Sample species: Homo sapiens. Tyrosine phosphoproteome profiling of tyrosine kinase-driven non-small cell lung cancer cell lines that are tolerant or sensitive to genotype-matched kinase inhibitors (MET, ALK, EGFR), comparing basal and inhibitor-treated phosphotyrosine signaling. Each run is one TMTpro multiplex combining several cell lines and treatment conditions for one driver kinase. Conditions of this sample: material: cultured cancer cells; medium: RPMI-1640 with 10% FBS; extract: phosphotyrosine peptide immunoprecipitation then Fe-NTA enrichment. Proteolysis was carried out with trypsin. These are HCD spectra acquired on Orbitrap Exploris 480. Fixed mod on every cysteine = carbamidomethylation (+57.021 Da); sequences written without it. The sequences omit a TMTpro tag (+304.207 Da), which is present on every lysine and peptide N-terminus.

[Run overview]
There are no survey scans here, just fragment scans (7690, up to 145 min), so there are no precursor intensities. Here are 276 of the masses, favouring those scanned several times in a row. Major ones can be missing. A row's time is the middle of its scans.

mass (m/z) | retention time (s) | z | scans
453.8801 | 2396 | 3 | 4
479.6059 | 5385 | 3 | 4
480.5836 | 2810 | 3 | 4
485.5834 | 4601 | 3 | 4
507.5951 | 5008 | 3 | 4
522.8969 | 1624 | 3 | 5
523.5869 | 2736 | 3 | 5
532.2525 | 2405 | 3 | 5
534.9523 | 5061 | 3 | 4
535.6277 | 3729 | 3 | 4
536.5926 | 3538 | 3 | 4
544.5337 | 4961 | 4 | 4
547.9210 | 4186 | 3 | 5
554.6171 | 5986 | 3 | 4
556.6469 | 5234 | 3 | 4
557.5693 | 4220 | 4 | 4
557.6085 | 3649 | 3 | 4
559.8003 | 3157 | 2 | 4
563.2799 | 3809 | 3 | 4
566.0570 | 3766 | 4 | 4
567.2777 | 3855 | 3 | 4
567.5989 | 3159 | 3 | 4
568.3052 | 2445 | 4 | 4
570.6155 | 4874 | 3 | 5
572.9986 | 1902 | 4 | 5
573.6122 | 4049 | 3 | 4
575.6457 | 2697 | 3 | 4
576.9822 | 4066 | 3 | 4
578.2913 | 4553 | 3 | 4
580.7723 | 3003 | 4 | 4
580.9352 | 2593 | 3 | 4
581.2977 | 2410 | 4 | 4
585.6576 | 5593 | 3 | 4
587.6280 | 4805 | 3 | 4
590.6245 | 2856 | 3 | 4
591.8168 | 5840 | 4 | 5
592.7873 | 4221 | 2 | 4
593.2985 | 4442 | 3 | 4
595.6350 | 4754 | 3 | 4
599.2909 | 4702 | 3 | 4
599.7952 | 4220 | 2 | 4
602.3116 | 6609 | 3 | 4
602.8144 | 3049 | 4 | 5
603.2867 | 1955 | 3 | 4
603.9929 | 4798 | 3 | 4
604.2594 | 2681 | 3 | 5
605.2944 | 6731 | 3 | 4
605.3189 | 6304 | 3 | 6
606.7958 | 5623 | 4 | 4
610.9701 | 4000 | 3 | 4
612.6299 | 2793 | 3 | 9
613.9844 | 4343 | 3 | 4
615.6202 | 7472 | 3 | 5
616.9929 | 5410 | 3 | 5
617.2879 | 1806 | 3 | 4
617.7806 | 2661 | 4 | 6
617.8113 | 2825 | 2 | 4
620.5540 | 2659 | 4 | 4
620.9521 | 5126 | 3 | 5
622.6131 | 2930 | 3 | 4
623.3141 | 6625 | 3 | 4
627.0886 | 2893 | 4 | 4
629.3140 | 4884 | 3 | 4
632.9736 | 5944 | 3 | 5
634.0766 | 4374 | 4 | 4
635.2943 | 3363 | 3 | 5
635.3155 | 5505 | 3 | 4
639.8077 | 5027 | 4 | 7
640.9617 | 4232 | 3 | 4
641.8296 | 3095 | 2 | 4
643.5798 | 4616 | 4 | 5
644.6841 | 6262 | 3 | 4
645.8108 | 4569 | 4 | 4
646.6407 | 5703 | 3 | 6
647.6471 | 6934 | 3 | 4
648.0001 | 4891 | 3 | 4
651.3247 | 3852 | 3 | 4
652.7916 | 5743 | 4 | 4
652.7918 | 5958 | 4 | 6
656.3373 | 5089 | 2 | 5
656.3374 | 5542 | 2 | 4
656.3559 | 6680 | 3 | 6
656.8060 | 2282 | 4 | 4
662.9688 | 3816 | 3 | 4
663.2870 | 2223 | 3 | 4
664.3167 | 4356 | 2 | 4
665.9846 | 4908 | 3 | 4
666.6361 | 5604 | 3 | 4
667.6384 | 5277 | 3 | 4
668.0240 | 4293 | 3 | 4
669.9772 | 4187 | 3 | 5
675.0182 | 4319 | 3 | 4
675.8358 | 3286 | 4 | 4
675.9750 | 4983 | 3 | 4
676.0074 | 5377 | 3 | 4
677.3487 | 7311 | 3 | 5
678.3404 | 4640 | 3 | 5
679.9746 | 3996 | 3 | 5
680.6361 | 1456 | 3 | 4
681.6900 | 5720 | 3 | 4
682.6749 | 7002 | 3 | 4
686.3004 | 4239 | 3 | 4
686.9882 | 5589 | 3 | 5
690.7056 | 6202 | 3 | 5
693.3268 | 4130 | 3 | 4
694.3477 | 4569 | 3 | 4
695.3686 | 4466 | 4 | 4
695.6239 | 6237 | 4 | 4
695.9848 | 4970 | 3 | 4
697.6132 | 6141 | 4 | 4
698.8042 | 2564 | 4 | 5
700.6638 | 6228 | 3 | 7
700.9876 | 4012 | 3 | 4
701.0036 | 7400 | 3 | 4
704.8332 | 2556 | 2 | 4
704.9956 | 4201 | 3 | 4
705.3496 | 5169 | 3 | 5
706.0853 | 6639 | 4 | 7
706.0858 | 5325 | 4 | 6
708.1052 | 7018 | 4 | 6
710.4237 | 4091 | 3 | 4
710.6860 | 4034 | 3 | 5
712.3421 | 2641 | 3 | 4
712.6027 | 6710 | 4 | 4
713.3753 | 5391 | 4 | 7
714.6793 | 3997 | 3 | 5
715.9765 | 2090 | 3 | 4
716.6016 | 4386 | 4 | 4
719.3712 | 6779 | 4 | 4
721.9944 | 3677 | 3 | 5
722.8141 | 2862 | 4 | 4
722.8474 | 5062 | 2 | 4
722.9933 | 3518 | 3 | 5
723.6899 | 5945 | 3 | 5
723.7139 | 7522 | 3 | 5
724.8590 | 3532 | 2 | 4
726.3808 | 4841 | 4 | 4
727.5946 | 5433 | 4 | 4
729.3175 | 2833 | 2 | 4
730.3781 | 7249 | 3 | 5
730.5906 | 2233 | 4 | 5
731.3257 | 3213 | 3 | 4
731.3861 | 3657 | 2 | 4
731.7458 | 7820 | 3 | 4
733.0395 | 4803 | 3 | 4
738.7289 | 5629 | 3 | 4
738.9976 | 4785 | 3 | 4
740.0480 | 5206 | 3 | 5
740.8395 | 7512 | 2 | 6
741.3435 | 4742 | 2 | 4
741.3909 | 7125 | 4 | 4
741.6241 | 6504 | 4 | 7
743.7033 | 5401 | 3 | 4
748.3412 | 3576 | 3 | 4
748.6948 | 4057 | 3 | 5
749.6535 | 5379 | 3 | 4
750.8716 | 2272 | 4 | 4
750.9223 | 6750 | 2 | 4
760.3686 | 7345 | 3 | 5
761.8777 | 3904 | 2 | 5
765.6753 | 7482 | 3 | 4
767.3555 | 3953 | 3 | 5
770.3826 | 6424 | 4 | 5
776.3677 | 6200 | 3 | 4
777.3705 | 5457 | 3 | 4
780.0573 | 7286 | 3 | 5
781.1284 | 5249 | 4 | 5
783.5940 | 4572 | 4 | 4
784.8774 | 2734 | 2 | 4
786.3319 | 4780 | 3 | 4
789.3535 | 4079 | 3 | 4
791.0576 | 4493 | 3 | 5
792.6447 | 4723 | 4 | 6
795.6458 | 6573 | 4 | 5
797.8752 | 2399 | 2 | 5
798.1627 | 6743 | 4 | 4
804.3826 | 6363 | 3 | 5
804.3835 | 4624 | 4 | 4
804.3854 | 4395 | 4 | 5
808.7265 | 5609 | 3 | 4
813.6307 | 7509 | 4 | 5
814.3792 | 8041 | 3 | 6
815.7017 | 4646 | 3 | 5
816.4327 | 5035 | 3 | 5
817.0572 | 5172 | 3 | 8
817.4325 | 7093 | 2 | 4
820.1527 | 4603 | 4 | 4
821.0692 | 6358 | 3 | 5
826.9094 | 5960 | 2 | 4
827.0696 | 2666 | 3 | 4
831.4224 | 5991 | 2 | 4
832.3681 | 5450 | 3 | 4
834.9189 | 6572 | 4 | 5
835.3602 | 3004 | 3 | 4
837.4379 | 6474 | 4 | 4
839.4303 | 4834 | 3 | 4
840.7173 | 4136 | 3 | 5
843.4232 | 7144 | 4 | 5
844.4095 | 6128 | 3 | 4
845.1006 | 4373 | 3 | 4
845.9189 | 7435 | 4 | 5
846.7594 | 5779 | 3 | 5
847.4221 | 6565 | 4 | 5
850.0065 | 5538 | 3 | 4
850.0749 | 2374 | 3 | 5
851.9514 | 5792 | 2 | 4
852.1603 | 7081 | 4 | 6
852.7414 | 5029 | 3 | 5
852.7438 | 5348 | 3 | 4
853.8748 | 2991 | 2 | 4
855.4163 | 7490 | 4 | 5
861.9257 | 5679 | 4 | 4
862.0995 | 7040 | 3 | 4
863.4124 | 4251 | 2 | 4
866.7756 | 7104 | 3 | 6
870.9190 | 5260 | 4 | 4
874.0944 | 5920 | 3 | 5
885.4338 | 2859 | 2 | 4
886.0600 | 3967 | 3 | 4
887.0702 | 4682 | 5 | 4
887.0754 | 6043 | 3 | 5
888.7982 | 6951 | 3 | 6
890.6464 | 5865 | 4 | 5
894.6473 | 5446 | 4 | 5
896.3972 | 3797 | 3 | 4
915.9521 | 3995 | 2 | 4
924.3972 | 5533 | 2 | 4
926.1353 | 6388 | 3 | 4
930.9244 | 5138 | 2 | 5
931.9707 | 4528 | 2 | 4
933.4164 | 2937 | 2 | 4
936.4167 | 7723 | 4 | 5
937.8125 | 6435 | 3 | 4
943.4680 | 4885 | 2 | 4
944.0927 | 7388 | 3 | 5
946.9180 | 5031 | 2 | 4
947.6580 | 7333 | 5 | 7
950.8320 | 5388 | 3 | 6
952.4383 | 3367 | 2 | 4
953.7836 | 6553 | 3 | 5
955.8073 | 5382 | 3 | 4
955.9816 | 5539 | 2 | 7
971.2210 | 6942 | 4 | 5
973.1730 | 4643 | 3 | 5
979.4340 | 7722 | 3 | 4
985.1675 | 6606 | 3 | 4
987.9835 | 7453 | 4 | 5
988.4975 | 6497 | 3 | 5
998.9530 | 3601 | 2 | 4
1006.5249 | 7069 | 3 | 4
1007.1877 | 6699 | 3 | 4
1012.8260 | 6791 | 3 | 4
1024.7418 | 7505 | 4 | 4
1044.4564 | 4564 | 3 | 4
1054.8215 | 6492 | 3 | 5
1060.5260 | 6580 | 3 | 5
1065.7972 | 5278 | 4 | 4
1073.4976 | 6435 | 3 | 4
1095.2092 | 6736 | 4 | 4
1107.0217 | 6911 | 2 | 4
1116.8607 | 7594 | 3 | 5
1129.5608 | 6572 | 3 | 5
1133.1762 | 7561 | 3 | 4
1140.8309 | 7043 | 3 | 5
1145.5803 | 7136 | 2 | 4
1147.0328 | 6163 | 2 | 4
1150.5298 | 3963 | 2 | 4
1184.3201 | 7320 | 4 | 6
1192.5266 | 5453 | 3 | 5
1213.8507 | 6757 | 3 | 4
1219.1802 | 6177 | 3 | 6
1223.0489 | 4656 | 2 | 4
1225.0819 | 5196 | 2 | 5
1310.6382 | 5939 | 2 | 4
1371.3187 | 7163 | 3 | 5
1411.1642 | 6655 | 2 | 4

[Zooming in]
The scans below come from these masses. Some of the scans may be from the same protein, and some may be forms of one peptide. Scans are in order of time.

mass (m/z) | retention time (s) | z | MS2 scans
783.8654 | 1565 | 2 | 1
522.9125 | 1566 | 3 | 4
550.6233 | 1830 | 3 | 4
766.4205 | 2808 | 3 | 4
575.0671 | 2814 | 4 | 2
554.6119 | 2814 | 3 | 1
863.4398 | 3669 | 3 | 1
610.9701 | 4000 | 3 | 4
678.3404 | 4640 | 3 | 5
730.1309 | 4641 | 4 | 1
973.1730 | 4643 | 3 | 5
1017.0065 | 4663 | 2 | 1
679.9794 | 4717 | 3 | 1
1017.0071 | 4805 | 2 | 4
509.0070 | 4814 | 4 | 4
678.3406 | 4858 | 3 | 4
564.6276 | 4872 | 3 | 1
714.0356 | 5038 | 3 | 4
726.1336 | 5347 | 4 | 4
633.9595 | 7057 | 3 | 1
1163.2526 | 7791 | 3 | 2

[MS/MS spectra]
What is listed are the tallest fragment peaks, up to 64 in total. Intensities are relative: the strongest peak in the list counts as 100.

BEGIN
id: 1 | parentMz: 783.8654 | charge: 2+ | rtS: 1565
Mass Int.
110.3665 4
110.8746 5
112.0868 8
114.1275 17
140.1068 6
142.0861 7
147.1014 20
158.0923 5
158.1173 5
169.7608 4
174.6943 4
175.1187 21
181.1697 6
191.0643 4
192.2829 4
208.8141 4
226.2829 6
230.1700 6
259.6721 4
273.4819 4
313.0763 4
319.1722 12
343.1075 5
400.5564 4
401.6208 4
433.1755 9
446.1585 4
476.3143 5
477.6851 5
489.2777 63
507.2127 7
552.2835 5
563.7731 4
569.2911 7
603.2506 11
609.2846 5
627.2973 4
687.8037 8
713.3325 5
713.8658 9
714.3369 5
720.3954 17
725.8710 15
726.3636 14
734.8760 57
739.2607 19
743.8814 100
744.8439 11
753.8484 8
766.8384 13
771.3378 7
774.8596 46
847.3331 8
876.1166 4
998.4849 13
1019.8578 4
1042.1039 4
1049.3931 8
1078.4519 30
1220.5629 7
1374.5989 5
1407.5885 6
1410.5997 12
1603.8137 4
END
Matches:
1) GRSDY(+79.97)DGIGSR: 0.99
Labelled peaks:
112.0868 R-NH3 immonium
158.0923 y(1)-NH3
175.1187 y(1)
319.1722 y(3)
489.2777 y(5)
603.2506 y(10)++
687.8037 b(10)-H2O++
720.3954 b(4)
734.8760 prec-H3PO4++
774.8596 prec-H2O++
847.3331 y(7)
1049.3931 y(9)
1078.4519 b(6)
1374.5989 b(10)-H2O

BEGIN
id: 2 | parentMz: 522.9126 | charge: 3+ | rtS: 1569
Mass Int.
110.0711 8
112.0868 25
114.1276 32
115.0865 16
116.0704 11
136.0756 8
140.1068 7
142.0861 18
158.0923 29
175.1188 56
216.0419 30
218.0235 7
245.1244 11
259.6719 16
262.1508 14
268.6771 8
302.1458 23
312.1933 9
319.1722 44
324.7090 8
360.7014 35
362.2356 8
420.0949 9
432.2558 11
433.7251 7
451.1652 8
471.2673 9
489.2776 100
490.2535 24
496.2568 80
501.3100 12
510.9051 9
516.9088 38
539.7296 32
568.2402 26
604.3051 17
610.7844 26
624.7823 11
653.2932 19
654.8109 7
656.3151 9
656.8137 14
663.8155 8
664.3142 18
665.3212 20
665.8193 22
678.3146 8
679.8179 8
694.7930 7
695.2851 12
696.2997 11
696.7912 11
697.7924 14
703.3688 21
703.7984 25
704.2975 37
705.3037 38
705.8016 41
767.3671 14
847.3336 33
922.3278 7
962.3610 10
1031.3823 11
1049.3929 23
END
The same neutral mass as scan 1, in a different charge state and at about the same time. Shared peaks include that scan's y(1), y(3), y(5), y(7) and y(9).
Matches:
1) GRSDY(+79.97)DGIGSR: 0.99
Labelled peaks:
112.0868 R-NH3 immonium
136.0756 Y immonium
158.0923 y(1)-NH3
175.1188 y(1)
216.0419 Y(ph) immonium
245.1244 y(2)-NH3
259.6719 b(2)++
262.1508 y(2)
302.1458 y(3)-NH3
319.1722 y(3)
360.7014 b(4)++
362.2356 b(1)
432.2558 y(4)
471.2673 y(5)-H2O
489.2776 y(5)
490.2535 prec-H3PO4+++
501.3100 b(2)-NH3
516.9088 prec-H2O+++
539.7296 b(6)++
568.2402 b(7)++
604.3051 y(6)
624.7823 b(8)++
653.2932 b(9)++
703.3688 b(4)-NH3
847.3336 y(7)
962.3610 y(8)
1031.3823 y(9)-H2O
1049.3929 y(9)

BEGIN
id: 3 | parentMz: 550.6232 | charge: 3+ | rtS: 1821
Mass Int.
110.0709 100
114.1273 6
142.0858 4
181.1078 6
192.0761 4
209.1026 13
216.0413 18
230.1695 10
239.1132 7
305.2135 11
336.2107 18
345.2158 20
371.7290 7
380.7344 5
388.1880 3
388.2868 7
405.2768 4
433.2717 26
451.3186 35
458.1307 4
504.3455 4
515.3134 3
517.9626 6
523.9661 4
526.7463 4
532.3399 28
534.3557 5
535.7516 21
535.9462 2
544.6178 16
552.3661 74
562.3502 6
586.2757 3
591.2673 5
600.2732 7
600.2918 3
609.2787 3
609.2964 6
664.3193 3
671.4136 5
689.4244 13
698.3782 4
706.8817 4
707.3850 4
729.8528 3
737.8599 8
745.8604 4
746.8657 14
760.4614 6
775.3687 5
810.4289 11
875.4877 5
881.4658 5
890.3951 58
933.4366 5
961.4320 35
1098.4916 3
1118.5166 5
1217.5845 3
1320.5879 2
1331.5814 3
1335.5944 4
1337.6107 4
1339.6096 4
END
Matches:
1) QVY(+79.97)DAHTK: 0.99
Labelled peaks:
110.0709 H immonium
181.1078 internal AH-CO
209.1026 internal AH
216.0413 Y(ph) immonium
239.1132 internal HT
305.2135 tag ion
336.2107 y(3)-H2O++
345.2158 y(3)++
371.7290 y(4)-H2O++
380.7344 y(4)++
405.2768 a(1)
433.2717 b(1)
451.3186 y(1)
458.1307 internal VY(+79.97)D
504.3455 a(2)
515.3134 b(2)-NH3
517.9626 prec-H3PO4+++
532.3399 b(2)
534.3557 y(2)-H2O
544.6178 prec-H2O+++
552.3661 y(2)
591.2673 b(7)-H2O++
600.2732 b(7)++
600.2918 y(7)-H2O++
609.2964 y(7)++
671.4136 y(3)-H2O
689.4244 y(3)
760.4614 y(4)
775.3687 b(3)
875.4877 y(5)
890.3951 b(4)
933.4366 a(5)
961.4320 b(5)
1098.4916 b(6)
1118.5166 y(6)
1217.5845 y(7)

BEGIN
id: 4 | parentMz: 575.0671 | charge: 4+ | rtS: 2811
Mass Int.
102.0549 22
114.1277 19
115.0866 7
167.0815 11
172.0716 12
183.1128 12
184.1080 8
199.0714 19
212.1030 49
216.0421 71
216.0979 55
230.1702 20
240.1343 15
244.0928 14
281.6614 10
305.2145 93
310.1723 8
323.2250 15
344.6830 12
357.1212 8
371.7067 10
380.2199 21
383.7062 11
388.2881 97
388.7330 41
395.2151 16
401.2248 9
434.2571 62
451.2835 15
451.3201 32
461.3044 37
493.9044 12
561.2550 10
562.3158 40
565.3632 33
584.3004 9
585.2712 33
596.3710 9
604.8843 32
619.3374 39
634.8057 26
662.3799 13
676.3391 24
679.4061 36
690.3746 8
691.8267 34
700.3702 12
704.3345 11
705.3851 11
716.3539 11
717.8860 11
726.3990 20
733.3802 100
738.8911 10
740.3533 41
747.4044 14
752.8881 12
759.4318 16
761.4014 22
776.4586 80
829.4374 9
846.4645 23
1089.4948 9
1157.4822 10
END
Matches:
1) EQGNIY(+79.97)KPNNK: 0.99
Labelled peaks:
102.0549 E immonium
172.0716 internal GN
184.1080 internal PN-CO
212.1030 internal PN
216.0421 Y(ph) immonium
305.2145 tag ion
357.1212 internal IY(+79.97)
380.2199 y(4)-NH3++
388.7330 y(4)++
434.2571 b(1)
451.3201 y(1)
562.3158 b(2)
565.3632 y(2)
596.3710 y(5)-NH3++
604.8843 y(5)++
619.3374 b(3)
662.3799 y(3)-NH3
676.3391 internal Y(+79.97)K
679.4061 y(3)
705.3851 a(4)
716.3539 b(4)-NH3
717.8860 y(6)-NH3++
726.3990 y(6)++
733.3802 b(4)
752.8881 b(7)-NH3++
759.4318 y(4)-NH3
761.4014 b(7)++
776.4586 y(4)
829.4374 b(5)-NH3
846.4645 b(5)
1089.4948 b(6)

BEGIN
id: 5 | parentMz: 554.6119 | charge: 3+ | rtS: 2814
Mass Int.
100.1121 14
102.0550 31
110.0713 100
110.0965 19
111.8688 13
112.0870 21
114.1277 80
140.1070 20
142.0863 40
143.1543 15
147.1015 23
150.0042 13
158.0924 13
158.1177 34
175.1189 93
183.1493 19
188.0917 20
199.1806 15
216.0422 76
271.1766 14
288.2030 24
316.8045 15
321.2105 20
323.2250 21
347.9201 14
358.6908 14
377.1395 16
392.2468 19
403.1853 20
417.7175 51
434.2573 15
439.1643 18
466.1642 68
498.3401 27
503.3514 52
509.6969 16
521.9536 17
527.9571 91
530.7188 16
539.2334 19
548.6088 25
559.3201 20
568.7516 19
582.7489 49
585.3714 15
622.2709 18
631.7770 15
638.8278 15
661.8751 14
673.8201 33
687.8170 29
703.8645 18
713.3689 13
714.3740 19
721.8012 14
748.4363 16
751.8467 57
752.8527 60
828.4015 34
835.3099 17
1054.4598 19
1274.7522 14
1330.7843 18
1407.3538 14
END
Matches:
1) EREDY(+79.97)SPLIR: 0.99
Labelled peaks:
102.0550 E immonium
112.0870 R-NH3 immonium
158.0924 y(1)-NH3
175.1189 y(1)
216.0422 Y(ph) immonium
271.1766 y(2)-NH3
288.2030 y(2)
417.7175 b(4)++
434.2573 b(1)
498.3401 y(4)
521.9536 prec-H3PO4+++
530.7188 b(5)-NH3++
539.2334 b(5)++
548.6088 prec-H2O+++
582.7489 b(6)++
585.3714 y(5)
622.2709 b(7)-H2O++
687.8170 b(8)++
828.4015 y(6)
1054.4598 y(8)-H2O

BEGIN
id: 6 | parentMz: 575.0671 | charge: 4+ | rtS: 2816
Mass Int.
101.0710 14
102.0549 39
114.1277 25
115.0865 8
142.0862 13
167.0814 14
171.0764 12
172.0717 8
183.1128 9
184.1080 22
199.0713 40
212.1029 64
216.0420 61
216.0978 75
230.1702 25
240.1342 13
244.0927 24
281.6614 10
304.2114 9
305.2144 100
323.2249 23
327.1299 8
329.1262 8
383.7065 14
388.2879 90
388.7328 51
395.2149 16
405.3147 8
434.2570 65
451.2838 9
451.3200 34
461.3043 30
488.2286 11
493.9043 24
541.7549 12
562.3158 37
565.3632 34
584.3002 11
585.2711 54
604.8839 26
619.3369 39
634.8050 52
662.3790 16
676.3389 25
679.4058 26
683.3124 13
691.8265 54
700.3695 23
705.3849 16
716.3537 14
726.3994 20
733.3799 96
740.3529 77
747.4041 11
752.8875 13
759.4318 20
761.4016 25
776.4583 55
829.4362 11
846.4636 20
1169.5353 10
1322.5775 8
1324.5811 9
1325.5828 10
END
The same precursor as scan 4 and at about the same time. The peaks in common include that scan's b(7)++, y(1), y(2), y(3), y(4), y(4)++, y(5)++ and y(6)++.
Matches:
1) EQGNIY(+79.97)KPNNK: 0.99
Labelled peaks:
101.0710 Q immonium
102.0549 E immonium
216.0420 Y(ph) immonium
305.2144 tag ion
388.7328 y(4)++
434.2570 b(1)
451.3200 y(1)
562.3158 b(2)
565.3632 y(2)
604.8839 y(5)++
619.3369 b(3)
662.3790 y(3)-NH3
679.4058 y(3)
705.3849 a(4)
716.3537 b(4)-NH3
726.3994 y(6)++
733.3799 b(4)
752.8875 b(7)-NH3++
759.4318 y(4)-NH3
761.4016 b(7)++
776.4583 y(4)
829.4362 b(5)-NH3
846.4636 b(5)

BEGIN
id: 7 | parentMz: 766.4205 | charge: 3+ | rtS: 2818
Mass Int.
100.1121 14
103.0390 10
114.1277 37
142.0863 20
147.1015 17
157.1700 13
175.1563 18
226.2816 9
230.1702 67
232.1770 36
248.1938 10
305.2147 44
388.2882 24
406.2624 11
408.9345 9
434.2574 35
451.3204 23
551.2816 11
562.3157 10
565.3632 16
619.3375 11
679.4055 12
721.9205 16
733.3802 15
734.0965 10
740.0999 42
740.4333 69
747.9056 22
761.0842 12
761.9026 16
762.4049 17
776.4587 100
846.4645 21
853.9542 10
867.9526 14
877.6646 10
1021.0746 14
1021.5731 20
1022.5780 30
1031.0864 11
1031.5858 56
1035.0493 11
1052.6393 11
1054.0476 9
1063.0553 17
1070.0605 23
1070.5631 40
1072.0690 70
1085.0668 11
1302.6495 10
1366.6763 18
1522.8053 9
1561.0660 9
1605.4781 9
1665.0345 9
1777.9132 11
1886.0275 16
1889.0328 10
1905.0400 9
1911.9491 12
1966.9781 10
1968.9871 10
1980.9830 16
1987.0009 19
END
The same neutral mass as scan 4, at another charge and at about the same time. The peaks in common include scan 4's b(2), b(3), b(4), b(5), y(1), y(2), y(3) and y(4).
Matches:
1) EQGNIY(+79.97)KPNNK: 0.99
Labelled peaks:
305.2147 tag ion
406.2624 a(1)
434.2574 b(1)
451.3204 y(1)
562.3157 b(2)
565.3632 y(2)
619.3375 b(3)
679.4055 y(3)
733.3802 b(4)
776.4587 y(4)
846.4645 b(5)

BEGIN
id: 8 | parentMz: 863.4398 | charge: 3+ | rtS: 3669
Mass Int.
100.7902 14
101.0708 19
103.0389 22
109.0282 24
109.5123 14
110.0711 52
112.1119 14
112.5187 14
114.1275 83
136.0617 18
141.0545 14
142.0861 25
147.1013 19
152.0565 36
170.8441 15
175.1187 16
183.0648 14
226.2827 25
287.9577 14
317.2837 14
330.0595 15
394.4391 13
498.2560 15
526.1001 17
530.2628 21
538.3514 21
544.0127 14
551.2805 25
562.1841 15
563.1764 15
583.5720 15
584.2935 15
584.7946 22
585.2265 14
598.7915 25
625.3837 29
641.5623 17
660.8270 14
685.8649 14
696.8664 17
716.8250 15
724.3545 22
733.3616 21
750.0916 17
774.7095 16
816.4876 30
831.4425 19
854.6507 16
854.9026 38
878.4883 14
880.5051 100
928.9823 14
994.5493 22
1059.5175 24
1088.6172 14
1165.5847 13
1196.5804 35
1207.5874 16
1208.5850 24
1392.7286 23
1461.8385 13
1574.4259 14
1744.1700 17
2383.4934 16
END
Matches:
1) GIGLGNY(+79.97)HPATENPGTSSK: 0.90
Labelled peaks:
110.0711 H immonium
538.3514 y(2)
598.7915 b(8)++
625.3837 y(3)
696.8664 y(11)++
724.3545 b(11)-H2O++
733.3616 b(11)++
816.4876 b(6)
854.9026 b(13)++
880.5051 y(6)
994.5493 y(7)
1059.5175 b(7)
1196.5804 b(8)
1392.7286 y(11)

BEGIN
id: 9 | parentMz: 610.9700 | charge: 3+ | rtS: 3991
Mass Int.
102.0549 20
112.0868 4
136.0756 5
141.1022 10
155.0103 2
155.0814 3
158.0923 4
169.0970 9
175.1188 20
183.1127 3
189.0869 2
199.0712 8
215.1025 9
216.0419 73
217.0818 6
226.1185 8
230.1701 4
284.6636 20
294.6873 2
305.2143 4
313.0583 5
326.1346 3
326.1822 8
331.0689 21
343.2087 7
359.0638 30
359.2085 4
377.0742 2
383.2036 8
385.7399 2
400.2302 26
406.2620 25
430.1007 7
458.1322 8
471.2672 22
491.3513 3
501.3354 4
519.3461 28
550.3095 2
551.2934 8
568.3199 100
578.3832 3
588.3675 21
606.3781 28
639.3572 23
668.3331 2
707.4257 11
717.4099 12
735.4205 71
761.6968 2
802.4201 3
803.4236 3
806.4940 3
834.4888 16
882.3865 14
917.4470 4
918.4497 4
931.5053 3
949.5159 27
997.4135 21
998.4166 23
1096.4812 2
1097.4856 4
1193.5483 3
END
Matches:
1) TLSEVDY(+79.97)APAGPAR: 0.99
Labelled peaks:
102.0549 E immonium
112.0868 R-NH3 immonium
136.0756 Y immonium
141.1022 internal AP-CO
155.0814 internal GP
158.0923 y(1)-NH3
169.0970 internal AP
175.1188 y(1)
189.0869 internal SE-CO
199.0712 internal SE-H2O
215.1025 internal VD
216.0419 Y(ph) immonium
217.0818 internal SE
226.1185 internal PAG
284.6636 y(6)++
305.2143 tag ion
326.1822 y(3)-NH3
331.0689 internal DY(+79.97)-CO
343.2087 y(3)
359.0638 internal DY(+79.97)
383.2036 y(4)-NH3
400.2302 y(4)
406.2620 b(1)
430.1007 internal DY(+79.97)A
458.1322 internal VDY(+79.97)
471.2672 y(5)
491.3513 a(2)
501.3354 b(2)-H2O
519.3461 b(2)
551.2934 y(6)-NH3
568.3199 y(6)
578.3832 a(3)
588.3675 b(3)-H2O
606.3781 b(3)
639.3572 y(7)
707.4257 a(4)
717.4099 b(4)-H2O
735.4205 b(4)
806.4940 a(5)
834.4888 b(5)
882.3865 y(8)
931.5053 b(6)-H2O
949.5159 b(6)
997.4135 y(9)
998.4166 y(9) isotope
1096.4812 y(10)

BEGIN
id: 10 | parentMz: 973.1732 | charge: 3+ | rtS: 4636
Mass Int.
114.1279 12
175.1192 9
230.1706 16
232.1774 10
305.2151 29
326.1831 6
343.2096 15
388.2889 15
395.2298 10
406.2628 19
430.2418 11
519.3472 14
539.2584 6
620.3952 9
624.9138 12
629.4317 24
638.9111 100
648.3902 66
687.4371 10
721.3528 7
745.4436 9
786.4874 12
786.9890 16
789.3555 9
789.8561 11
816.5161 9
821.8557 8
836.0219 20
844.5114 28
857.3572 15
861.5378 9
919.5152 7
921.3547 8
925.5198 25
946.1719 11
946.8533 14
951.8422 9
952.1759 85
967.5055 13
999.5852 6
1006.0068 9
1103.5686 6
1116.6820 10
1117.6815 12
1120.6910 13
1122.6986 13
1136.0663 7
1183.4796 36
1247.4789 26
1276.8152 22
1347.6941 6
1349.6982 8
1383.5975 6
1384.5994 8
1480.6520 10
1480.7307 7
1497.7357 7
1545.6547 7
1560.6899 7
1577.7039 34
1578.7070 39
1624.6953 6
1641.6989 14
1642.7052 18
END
Matches:
1) TLEPVKPPTVPNDY(+79.97)M(+15.99)TSPAR: 0.99
Labelled peaks:
175.1192 y(1)
305.2151 tag ion
326.1831 y(3)-NH3
343.2096 y(3)
395.2298 internal PPTV
406.2628 b(1)
430.2418 y(4)
519.3472 b(2)
620.3952 a(3)
629.4317 internal PVK
638.9111 b(6)++
648.3902 b(3)
687.4371 b(7)++
745.4436 b(4)
786.4874 b(9)++
786.9890 b(9)++ isotope
816.5161 a(5)
836.0219 b(10)++
844.5114 b(5)
857.3572 y(7)-CH4SO
921.3547 y(7)
951.8422 prec-CH4SO+++
967.5055 prec-NH3+++
1183.4796 y(10)-CH4SO
1247.4789 y(10)
1276.8152 b(6)
1383.5975 y(12)-CH4SO
1384.5994 y(12)-CH4SO isotope
1480.6520 y(13)-CH4SO
1577.7039 y(14)-CH4SO
1578.7070 y(14)-CH4SO isotope
1641.6989 y(14)
1642.7052 y(14) isotope

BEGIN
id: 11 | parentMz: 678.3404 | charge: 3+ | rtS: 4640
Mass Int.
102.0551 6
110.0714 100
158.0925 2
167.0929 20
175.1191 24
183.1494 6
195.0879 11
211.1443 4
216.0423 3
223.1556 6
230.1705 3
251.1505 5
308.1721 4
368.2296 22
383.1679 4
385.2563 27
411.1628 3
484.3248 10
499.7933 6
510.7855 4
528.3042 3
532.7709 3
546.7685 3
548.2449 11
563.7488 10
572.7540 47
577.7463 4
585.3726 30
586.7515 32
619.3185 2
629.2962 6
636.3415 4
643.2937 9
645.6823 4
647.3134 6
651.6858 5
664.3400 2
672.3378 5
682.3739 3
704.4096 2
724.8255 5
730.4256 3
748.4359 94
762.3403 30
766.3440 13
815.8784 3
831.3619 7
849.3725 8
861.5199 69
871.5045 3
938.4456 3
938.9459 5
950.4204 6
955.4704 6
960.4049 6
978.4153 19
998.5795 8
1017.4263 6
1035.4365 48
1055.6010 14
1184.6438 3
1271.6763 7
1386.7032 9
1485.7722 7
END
Matches:
1) Y(+79.97)VDSEGHLYTVPIR: 0.99
Labelled peaks:
102.0551 E immonium
110.0714 H immonium
158.0925 y(1)-NH3
167.0929 internal GH-CO
175.1191 y(1)
183.1494 internal PI-CO
195.0879 internal GH
211.1443 internal PI
216.0423 Y(ph) immonium
223.1556 internal HL-CO
251.1505 internal HL
308.1721 internal GHL
368.2296 y(3)-NH3
385.2563 y(3)
411.1628 internal SEGH
484.3248 y(4)
499.7933 y(8)++
528.3042 y(9)++
548.2449 b(1)
577.7463 b(7)-H2O++
585.3726 y(5)
586.7515 b(7)++
619.3185 a(2)
629.2962 b(2)-H2O
636.3415 y(11)++
643.2937 b(8)++
645.6823 prec-H3PO4+++
647.3134 b(2)
672.3378 prec-H2O+++
724.8255 b(9)++
730.4256 y(6)-H2O
748.4359 y(6)
762.3403 b(3)
766.3440 b(10)-H2O++
815.8784 b(11)-H2O++
831.3619 b(4)-H2O
849.3725 b(4)
861.5199 y(7)
950.4204 a(5)
960.4049 b(5)-H2O
978.4153 b(5)
998.5795 y(8)
1017.4263 b(6)-H2O
1035.4365 b(6)
1055.6010 y(9)
1184.6438 y(10)
1271.6763 y(11)
1386.7032 y(12)
1485.7722 y(13)

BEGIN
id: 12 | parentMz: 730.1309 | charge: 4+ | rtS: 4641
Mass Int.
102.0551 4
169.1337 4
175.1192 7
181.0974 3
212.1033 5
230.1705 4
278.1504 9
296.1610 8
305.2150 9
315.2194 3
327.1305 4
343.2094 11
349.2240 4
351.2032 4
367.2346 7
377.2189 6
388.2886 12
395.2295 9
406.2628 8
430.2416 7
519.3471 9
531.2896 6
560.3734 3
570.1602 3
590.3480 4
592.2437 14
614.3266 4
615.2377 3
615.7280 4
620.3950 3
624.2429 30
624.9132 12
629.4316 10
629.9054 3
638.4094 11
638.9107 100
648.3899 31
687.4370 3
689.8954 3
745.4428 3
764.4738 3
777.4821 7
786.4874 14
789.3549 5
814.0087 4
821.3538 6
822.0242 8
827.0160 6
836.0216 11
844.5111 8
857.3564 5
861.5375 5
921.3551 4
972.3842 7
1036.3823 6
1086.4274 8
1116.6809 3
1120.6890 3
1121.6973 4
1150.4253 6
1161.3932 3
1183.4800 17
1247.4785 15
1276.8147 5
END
Same neutral mass as scan 10, in a different charge state and at about the same time. Recurring here: that scan's b(7)++, b(9)++, b(10)++, y(1), y(3), y(4), y(7) and y(10).
Matches:
1) TLEPVKPPTVPNDY(+79.97)M(+15.99)TSPAR: 0.99
Labelled peaks:
102.0551 E immonium
175.1192 y(1)
212.1033 internal PN
278.1504 internal PPT-H2O
296.1610 internal PPT
305.2150 tag ion
327.1305 internal PND
343.2094 y(3)
395.2295 internal PPTV
406.2628 b(1)
430.2416 y(4)
519.3471 b(2)
531.2896 y(5)
570.1602 internal PNDY(+79.97)
592.2437 y(10)-CH4SO++
614.3266 y(6)-CH4SO
615.2377 y(10)-H2O++
615.7280 y(10)-NH3++
620.3950 a(3)
624.2429 y(10)++
629.4316 internal PVK
629.9054 b(6)-H2O++
638.9107 b(6)++
648.3899 b(3)
687.4370 b(7)++
745.4428 b(4)
777.4821 b(9)-H2O++
786.4874 b(9)++
789.3549 y(14)-CH4SO++
821.3538 y(14)++
827.0160 b(10)-H2O++
836.0216 b(10)++
844.5111 b(5)
857.3564 y(7)-CH4SO
921.3551 y(7)
972.3842 y(8)-CH4SO
1036.3823 y(8)
1086.4274 y(9)-CH4SO
1150.4253 y(9)
1183.4800 y(10)-CH4SO
1247.4785 y(10)
1276.8147 b(6)

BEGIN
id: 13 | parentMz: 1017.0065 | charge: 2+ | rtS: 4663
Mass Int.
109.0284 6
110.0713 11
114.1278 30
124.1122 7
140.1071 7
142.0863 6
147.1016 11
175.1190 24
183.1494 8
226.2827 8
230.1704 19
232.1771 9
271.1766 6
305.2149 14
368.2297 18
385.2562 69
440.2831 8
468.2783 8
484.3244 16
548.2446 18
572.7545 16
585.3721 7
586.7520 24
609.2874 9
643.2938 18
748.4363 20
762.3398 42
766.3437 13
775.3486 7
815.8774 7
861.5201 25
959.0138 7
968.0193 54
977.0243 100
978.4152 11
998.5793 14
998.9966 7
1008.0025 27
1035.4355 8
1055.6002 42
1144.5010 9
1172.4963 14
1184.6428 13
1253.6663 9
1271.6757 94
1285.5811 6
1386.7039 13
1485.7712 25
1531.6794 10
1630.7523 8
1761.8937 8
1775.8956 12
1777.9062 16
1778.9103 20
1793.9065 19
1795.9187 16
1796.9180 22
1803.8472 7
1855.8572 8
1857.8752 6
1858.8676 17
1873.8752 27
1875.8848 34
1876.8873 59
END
The same neutral mass as scan 11, in a different charge state and at about the same time. The peaks in common include scan 11's y(6), y(7), y(8), y(9), y(10), y(11), y(12) and y(13).
Matches:
1) Y(+79.97)VDSEGHLYTVPIR: 0.99
Labelled peaks:
110.0713 H immonium
175.1190 y(1)
271.1766 y(2)-NH3
305.2149 tag ion
368.2297 y(3)-NH3
385.2562 y(3)
484.3244 y(4)
548.2446 b(1)
585.3721 y(5)
586.7520 b(7)++
643.2938 b(8)++
748.4363 y(6)
762.3398 b(3)
766.3437 b(10)-H2O++
775.3486 b(10)++
815.8774 b(11)-H2O++
861.5201 y(7)
968.0193 prec-H3PO4++
978.4152 b(5)
998.5793 y(8)
1008.0025 prec-H2O++
1035.4355 b(6)
1055.6002 y(9)
1144.5010 a(7)
1172.4963 b(7)
1184.6428 y(10)
1253.6663 y(11)-H2O
1271.6757 y(11)
1285.5811 b(8)
1386.7039 y(12)
1485.7712 y(13)
1531.6794 b(10)-H2O
1630.7523 b(11)-H2O

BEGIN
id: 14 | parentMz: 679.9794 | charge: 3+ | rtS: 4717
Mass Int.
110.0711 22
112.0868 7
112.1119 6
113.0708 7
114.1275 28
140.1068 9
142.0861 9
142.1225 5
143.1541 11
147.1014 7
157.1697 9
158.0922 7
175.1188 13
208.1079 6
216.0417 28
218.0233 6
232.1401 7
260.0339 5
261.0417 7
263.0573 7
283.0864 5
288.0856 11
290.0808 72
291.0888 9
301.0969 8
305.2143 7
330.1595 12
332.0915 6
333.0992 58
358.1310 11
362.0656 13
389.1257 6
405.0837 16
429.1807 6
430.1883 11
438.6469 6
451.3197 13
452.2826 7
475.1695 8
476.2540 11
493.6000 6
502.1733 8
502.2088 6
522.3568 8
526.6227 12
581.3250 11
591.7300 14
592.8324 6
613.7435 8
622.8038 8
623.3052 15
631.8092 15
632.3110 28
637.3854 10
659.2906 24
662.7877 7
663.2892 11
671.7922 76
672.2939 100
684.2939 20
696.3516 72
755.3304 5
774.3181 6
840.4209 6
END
Matches:
1) FEDPRDAEDAIY(+79.97)GR: 0.99
Labelled peaks:
112.0868 R-NH3 immonium
158.0922 y(1)-NH3
175.1188 y(1)
216.0417 Y(ph) immonium
232.1401 y(2)
305.2143 tag ion
452.2826 b(1)
475.1695 y(3)
581.3250 b(2)
659.2906 y(5)
662.7877 y(11)-H2O++
663.2892 y(11)-H2O++ isotope
671.7922 y(11)++
672.2939 y(11)++ isotope
684.2939 internal PRDAED
696.3516 b(3)
774.3181 y(6)

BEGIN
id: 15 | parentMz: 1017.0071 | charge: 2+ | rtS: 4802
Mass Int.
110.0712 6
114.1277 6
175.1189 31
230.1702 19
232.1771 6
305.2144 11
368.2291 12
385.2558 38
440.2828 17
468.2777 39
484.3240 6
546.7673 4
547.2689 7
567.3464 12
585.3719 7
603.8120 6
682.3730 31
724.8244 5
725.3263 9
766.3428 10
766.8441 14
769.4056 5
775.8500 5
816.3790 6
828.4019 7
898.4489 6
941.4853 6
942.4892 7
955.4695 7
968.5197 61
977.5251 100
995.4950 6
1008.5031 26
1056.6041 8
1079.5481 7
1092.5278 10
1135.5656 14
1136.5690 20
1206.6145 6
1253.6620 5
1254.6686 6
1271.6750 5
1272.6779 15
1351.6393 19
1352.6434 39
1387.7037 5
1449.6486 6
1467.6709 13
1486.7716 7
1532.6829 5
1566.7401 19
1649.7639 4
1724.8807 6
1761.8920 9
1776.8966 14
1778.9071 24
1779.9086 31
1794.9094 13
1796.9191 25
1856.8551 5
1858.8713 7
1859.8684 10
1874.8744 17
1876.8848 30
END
The same neutral mass as scan 11, in a different charge state, but 3 min later. A modification may sit on another residue here, which would move the fragments between the two sites. The peaks in common include that scan's b(9)++, y(1), y(3), y(4) and y(5).
Matches:
1) YVDSEGHLY(+79.97)TVPIR: 0.99
Labelled peaks:
110.0712 H immonium
175.1189 y(1)
305.2144 tag ion
368.2291 y(3)-NH3
385.2558 y(3)
440.2828 a(1)
468.2777 b(1)
484.3240 y(4)
546.7673 b(7)++
567.3464 b(2)
585.3719 y(5)
682.3730 b(3)
724.8244 b(9)++
725.3263 y(12)-NH3++
766.3428 b(10)-H2O++
766.8441 b(10)-H2O++ isotope
769.4056 b(4)
828.4019 y(6)
898.4489 b(5)
941.4853 y(7)
942.4892 y(7) isotope
955.4695 b(6)
1092.5278 b(7)
1135.5656 y(9)
1351.6393 y(11)
1449.6486 y(12)-NH3

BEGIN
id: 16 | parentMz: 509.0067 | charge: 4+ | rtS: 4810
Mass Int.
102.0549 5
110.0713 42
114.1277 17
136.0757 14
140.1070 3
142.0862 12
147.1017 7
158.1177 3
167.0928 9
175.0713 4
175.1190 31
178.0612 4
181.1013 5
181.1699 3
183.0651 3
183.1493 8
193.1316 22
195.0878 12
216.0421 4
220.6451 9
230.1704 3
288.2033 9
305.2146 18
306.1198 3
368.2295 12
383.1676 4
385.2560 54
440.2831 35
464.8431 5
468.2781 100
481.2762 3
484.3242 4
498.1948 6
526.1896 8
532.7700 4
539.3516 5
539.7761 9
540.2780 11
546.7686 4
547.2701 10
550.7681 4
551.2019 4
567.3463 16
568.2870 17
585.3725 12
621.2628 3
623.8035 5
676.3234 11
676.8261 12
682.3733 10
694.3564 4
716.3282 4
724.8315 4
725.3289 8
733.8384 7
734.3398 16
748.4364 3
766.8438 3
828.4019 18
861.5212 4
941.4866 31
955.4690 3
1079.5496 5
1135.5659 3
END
The same neutral mass as scan 13, in a different charge state, but 2 min later. A modification may sit on another residue here, which would move the fragments between the two sites. Recurring here: scan 13's y(1), y(3), y(4) and y(5).
Matches:
1) YVDSEGHLY(+79.97)TVPIR: 0.99
Labelled peaks:
102.0549 E immonium
110.0713 H immonium
136.0757 Y immonium
167.0928 internal GH-CO
175.1190 y(1)
193.1316 y(3)++
195.0878 internal GH
216.0421 Y(ph) immonium
288.2033 y(2)
305.2146 tag ion
368.2295 y(3)-NH3
385.2560 y(3)
440.2831 a(1)
468.2781 b(1)
484.3242 y(4)
539.3516 a(2)
539.7761 y(8)++
540.2780 y(8)++ isotope
546.7686 b(7)++
551.2019 internal GHLY(+79.97)
567.3463 b(2)
568.2870 y(9)++
585.3725 y(5)
623.8035 y(10)-H2O++
676.3234 y(11)++
676.8261 y(11)++ isotope
682.3733 b(3)
724.8315 b(9)++
725.3289 y(12)-NH3++
733.8384 y(12)++
828.4019 y(6)
941.4866 y(7)
955.4690 b(6)
1135.5659 y(9)

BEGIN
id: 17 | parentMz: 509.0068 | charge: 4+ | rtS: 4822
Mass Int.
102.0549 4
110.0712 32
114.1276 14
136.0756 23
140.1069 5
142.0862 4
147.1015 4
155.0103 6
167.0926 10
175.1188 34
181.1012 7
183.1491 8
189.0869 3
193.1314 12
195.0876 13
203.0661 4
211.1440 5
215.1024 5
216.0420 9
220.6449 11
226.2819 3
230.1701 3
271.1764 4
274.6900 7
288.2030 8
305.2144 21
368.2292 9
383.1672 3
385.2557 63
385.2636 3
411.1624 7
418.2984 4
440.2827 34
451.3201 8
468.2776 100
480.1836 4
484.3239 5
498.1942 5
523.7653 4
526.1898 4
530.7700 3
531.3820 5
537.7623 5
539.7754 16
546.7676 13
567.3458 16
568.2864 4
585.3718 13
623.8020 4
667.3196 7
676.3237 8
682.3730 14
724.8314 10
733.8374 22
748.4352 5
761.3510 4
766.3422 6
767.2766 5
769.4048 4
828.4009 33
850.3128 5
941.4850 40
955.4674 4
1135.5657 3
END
Same neutral mass as scan 13, in a different charge state, but 3 min later. A modification may sit on another residue here, which would move the fragments between the two sites. The peaks in common include scan 13's y(1), y(3), y(4) and y(5).
Matches:
1) YVDSEGHLY(+79.97)TVPIR: 0.99
Labelled peaks:
102.0549 E immonium
110.0712 H immonium
136.0756 Y immonium
167.0926 internal GH-CO
175.1188 y(1)
183.1491 internal PI-CO
193.1314 y(3)++
195.0876 internal GH
203.0661 internal DS
211.1440 internal PI
215.1024 internal VD
216.0420 Y(ph) immonium
271.1764 y(2)-NH3
288.2030 y(2)
305.2144 tag ion
368.2292 y(3)-NH3
385.2557 y(3)
411.1624 internal SEGH
440.2827 a(1)
468.2776 b(1)
484.3239 y(4)
530.7700 y(8)-H2O++
537.7623 b(7)-H2O++
539.7754 y(8)++
546.7676 b(7)++
567.3458 b(2)
568.2864 y(9)++
585.3718 y(5)
623.8020 y(10)-H2O++
667.3196 y(11)-H2O++
676.3237 y(11)++
682.3730 b(3)
724.8314 b(9)++
733.8374 y(12)++
766.3422 b(10)-H2O++
769.4048 b(4)
828.4009 y(6)
941.4850 y(7)
955.4674 b(6)
1135.5657 y(9)

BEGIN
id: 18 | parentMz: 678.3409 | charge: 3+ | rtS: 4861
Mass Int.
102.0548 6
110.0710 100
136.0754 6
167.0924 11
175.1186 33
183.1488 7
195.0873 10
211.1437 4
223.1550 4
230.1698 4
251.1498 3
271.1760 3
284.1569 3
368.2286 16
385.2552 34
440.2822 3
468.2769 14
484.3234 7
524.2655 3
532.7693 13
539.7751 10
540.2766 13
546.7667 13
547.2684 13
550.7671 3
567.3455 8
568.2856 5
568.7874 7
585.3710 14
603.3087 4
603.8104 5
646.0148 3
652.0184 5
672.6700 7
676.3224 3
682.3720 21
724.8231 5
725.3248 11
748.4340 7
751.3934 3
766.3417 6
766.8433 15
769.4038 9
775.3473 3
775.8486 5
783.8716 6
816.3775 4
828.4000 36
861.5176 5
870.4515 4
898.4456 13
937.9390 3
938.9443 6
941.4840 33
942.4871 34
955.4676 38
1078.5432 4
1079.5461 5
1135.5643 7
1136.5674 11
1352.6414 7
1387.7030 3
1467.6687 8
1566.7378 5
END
The same neutral mass as scan 15, in a different charge state. Shared peaks include that scan's b(9)++, y(1), y(3), y(4), y(5), y(6), y(7) and y(9).
Matches:
1) YVDSEGHLY(+79.97)TVPIR: 0.99
Labelled peaks:
102.0548 E immonium
110.0710 H immonium
136.0754 Y immonium
167.0924 internal GH-CO
175.1186 y(1)
183.1488 internal PI-CO
195.0873 internal GH
211.1437 internal PI
223.1550 internal HL-CO
251.1498 internal HL
271.1760 y(2)-NH3
368.2286 y(3)-NH3
385.2552 y(3)
440.2822 a(1)
468.2769 b(1)
484.3234 y(4)
539.7751 y(8)++
540.2766 y(8)++ isotope
546.7667 b(7)++
547.2684 b(7)++ isotope
567.3455 b(2)
568.2856 y(9)++
568.7874 y(9)++ isotope
585.3710 y(5)
603.3087 b(8)++
603.8104 b(8)++ isotope
672.6700 prec-NH3+++
676.3224 y(11)++
682.3720 b(3)
724.8231 b(9)++
725.3248 y(12)-NH3++
751.3934 b(4)-H2O
766.3417 b(10)-H2O++
769.4038 b(4)
775.3473 b(10)++
828.4000 y(6)
870.4515 a(5)
898.4456 b(5)
941.4840 y(7)
942.4871 y(7) isotope
955.4676 b(6)
1078.5432 y(8)
1079.5461 y(8) isotope
1135.5643 y(9)

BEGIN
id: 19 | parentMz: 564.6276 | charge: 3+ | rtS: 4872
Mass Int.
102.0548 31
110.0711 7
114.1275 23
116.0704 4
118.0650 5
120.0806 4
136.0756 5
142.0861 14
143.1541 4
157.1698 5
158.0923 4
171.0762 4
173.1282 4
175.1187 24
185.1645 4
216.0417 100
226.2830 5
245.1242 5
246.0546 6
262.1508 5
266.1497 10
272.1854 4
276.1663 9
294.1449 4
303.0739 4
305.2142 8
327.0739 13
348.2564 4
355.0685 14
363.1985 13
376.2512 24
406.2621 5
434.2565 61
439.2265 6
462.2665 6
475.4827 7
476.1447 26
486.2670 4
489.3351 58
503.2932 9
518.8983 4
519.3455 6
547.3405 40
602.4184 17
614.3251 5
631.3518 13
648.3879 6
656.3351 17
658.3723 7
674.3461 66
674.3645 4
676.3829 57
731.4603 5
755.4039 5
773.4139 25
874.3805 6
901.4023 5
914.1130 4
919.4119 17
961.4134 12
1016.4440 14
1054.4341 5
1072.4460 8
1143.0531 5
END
Matches:
1) ALIESY(+79.97)QNLTR: 0.99
Labelled peaks:
102.0548 E immonium
136.0756 Y immonium
158.0923 y(1)-NH3
175.1187 y(1)
216.0417 Y(ph) immonium
276.1663 y(2)
305.2142 tag ion
348.2564 a(1)
376.2512 b(1)
486.2670 y(4)-NH3
489.3351 b(2)
503.2932 y(4)
602.4184 b(3)
614.3251 y(5)-NH3
631.3518 y(5)
731.4603 b(4)
874.3805 y(6)
961.4134 y(7)
1072.4460 y(8)-H2O

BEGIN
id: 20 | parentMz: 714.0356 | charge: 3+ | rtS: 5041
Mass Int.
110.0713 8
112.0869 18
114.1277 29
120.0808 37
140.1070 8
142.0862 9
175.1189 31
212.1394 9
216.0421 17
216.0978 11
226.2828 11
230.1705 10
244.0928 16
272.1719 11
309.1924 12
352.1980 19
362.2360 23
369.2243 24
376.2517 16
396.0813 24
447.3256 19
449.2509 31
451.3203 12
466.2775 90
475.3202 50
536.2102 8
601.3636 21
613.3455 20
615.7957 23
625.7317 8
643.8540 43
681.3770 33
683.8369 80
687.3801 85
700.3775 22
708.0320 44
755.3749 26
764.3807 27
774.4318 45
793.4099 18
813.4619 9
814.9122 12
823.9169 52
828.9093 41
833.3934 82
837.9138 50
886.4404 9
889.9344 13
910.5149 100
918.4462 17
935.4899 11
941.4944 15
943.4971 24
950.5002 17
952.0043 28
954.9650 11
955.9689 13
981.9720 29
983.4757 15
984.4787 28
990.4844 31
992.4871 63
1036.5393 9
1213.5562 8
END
Matches:
1) GLPSDY(+79.97)GRPLSFPPPR: 0.99
Labelled peaks:
112.0869 R-NH3 immonium
120.0808 F immonium
175.1189 y(1)
216.0421 Y(ph) immonium
272.1719 y(2)
352.1980 y(3)-NH3
362.2360 b(1)
369.2243 y(3)
447.3256 a(2)
449.2509 y(4)-NH3
466.2775 y(4)
475.3202 b(2)
613.3455 y(5)
615.7957 b(8)++
681.3770 prec-H3PO4+++
683.8369 y(11)++
700.3775 y(6)
708.0320 prec-H2O+++
755.3749 b(11)-H2O++
764.3807 b(11)++
774.4318 b(5)
813.4619 y(7)
828.9093 b(12)-H2O++
833.3934 y(14)++
837.9138 b(12)++
886.4404 b(13)++
889.9344 y(15)++
910.5149 y(8)
1213.5562 b(8)-NH3

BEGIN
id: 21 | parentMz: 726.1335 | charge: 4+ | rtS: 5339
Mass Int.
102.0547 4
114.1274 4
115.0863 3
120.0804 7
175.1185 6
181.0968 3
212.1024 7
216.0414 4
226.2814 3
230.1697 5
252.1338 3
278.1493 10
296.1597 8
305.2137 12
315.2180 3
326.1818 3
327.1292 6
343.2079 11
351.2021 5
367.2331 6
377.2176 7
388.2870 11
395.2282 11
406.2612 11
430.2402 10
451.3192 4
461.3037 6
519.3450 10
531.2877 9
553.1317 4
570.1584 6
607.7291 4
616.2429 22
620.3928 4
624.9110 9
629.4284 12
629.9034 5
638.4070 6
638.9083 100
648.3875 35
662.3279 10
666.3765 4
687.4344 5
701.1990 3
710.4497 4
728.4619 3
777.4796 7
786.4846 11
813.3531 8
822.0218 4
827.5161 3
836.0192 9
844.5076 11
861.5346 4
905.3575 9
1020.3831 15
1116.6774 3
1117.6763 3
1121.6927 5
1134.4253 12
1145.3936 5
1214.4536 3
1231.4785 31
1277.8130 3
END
Compared with scan 12, the neutral mass is about 15.99 Da lighter. Shared peaks include that scan's b(6)++, b(7)++, b(9)++, b(10)++, y(1), y(3), y(4) and y(5). Shifted by that mass, divided by the ion's charge: scan 12's y(7) to 905.3575, y(8) to 1020.3831, y(9) to 1134.4253, y(10) to 1231.4785, y(10)++ to 616.2429.
Matches:
1) TLEPVKPPTVPNDY(+79.97)MTSPAR: 0.99
Labelled peaks:
102.0547 E immonium
175.1185 y(1)
212.1024 internal PN
216.0414 Y(ph) immonium
278.1493 internal PPT-H2O
296.1597 internal PPT
305.2137 tag ion
326.1818 y(3)-NH3
327.1292 internal PND
343.2079 y(3)
395.2282 internal PPTV
406.2612 b(1)
430.2402 y(4)
519.3450 b(2)
531.2877 y(5)
570.1584 internal PNDY(+79.97)
607.7291 y(10)-NH3++
616.2429 y(10)++
620.3928 a(3)
629.4284 internal PVK
629.9034 b(6)-H2O++
638.9083 b(6)++
648.3875 b(3)
662.3279 y(6)
687.4344 b(7)++
701.1990 internal PNDY(+79.97)M
728.4619 internal KPPT
777.4796 b(9)-H2O++
786.4846 b(9)++
813.3531 y(14)++
836.0192 b(10)++
844.5076 b(5)
905.3575 y(7)
1020.3831 y(8)
1134.4253 y(9)
1214.4536 y(10)-NH3
1231.4785 y(10)

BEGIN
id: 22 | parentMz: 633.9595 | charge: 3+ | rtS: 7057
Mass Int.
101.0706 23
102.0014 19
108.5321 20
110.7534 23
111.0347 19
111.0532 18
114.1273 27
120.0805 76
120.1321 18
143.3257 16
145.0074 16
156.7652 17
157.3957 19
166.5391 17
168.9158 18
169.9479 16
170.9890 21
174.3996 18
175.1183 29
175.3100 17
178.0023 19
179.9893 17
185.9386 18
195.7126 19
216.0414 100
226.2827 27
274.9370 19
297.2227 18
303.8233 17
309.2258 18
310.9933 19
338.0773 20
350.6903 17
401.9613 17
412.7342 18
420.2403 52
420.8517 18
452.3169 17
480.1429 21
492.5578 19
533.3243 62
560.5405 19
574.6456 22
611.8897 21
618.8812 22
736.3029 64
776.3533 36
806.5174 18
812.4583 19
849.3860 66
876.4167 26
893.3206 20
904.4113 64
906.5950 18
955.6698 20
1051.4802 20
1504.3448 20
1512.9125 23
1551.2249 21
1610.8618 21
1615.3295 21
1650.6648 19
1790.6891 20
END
Matches:
1) DIY(+79.97)QFLCNASER: 0.99
Labelled peaks:
101.0706 Q immonium
120.0805 F immonium
175.1183 y(1)
216.0414 Y(ph) immonium
420.2403 b(1)
533.3243 b(2)
736.3029 y(6)
776.3533 b(3)
849.3860 y(7)
876.4167 a(4)
904.4113 b(4)
1051.4802 b(5)

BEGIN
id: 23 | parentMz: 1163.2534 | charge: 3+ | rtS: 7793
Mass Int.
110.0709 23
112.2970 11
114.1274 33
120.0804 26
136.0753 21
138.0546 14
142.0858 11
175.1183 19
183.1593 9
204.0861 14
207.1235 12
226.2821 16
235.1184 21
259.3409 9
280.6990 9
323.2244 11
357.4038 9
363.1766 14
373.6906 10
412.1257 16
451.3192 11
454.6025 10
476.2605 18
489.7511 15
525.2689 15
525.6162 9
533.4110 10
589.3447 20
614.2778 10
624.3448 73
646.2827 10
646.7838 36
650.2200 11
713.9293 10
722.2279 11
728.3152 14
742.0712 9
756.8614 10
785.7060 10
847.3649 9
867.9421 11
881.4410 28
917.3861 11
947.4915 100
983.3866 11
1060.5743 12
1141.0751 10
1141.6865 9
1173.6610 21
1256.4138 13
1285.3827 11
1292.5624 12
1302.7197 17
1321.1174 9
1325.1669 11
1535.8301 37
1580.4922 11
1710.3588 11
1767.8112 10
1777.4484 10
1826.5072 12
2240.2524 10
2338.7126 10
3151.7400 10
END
Matches:
1) NSFNNPAY(+79.97)YVLEGVPHQLLPPEPPSPAR: 0.90
Labelled peaks:
110.0709 H immonium
120.0804 F immonium
136.0753 Y immonium
175.1183 y(1)
363.1766 internal PHQ
412.1257 internal PAY(+79.97)
476.2605 internal PHQL
589.3447 internal PHQLL
624.3448 y(6)
881.4410 b(5)
947.4915 y(9)
1060.5743 y(10)
1173.6610 y(11)
1292.5624 b(8)
1535.8301 y(14)

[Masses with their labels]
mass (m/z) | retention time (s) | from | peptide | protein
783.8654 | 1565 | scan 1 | GRSDY(+79.97)DGIGSR | DDX3X
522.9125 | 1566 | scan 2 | GRSDY(+79.97)DGIGSR | DDX3X
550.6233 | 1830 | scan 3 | QVY(+79.97)DAHTK | CAV1
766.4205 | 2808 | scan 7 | EQGNIY(+79.97)KPNNK | CAV1
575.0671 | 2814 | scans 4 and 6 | EQGNIY(+79.97)KPNNK | CAV1
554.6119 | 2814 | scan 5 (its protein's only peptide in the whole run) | EREDY(+79.97)SPLIR | UBE3A (rests on one peptide)
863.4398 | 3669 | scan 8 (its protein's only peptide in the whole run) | GIGLGNY(+79.97)HPATENPGTSSK | APC (rests on one peptide)
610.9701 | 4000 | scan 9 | TLSEVDY(+79.97)APAGPAR | INPPL1
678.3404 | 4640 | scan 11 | Y(+79.97)VDSEGHLYTVPIR | CAV1
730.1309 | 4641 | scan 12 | TLEPVKPPTVPNDY(+79.97)M(+15.99)TSPAR | ABI1
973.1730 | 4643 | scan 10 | TLEPVKPPTVPNDY(+79.97)M(+15.99)TSPAR | ABI1
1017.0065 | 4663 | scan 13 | Y(+79.97)VDSEGHLYTVPIR | CAV1
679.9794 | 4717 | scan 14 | FEDPRDAEDAIY(+79.97)GR | SRSF9
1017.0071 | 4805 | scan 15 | YVDSEGHLY(+79.97)TVPIR | CAV1
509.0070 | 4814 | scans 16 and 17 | YVDSEGHLY(+79.97)TVPIR | CAV1
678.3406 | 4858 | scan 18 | YVDSEGHLY(+79.97)TVPIR | CAV1
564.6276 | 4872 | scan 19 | ALIESY(+79.97)QNLTR | ABI1
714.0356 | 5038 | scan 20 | GLPSDY(+79.97)GRPLSFPPPR | INPPL1
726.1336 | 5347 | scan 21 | TLEPVKPPTVPNDY(+79.97)MTSPAR | ABI1
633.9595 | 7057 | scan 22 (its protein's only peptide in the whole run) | DIY(+79.97)QFLCNASER | TNFRSF21 (rests on one peptide)
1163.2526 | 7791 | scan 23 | NSFNNPAY(+79.97)YVLEGVPHQLLPPEPPSPAR | INPPL1

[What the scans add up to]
- Scans 3, 4, 6, 7, 11, 13, 15, 16, 17 and 18: 3 peptides of Caveolin-1 (CAV1, Q03135). These scans cover residues 6-30 and 40-47 of its 178 residues.
- Scans 9, 20 and 23: 3 peptides of Phosphatidylinositol 3,4,5-trisphosphate 5-phosphatase 2 (INPPL1, O15357). These scans cover residues 979-1006, 1129-1142 and 1157-1172 of its 1258 residues.
- Scans 10, 12, 19 and 21: 2 peptides of Abl interactor 1 (ABI1, Q8IZP0). These scans cover residues 18-28 and 200-219 of its 508 residues.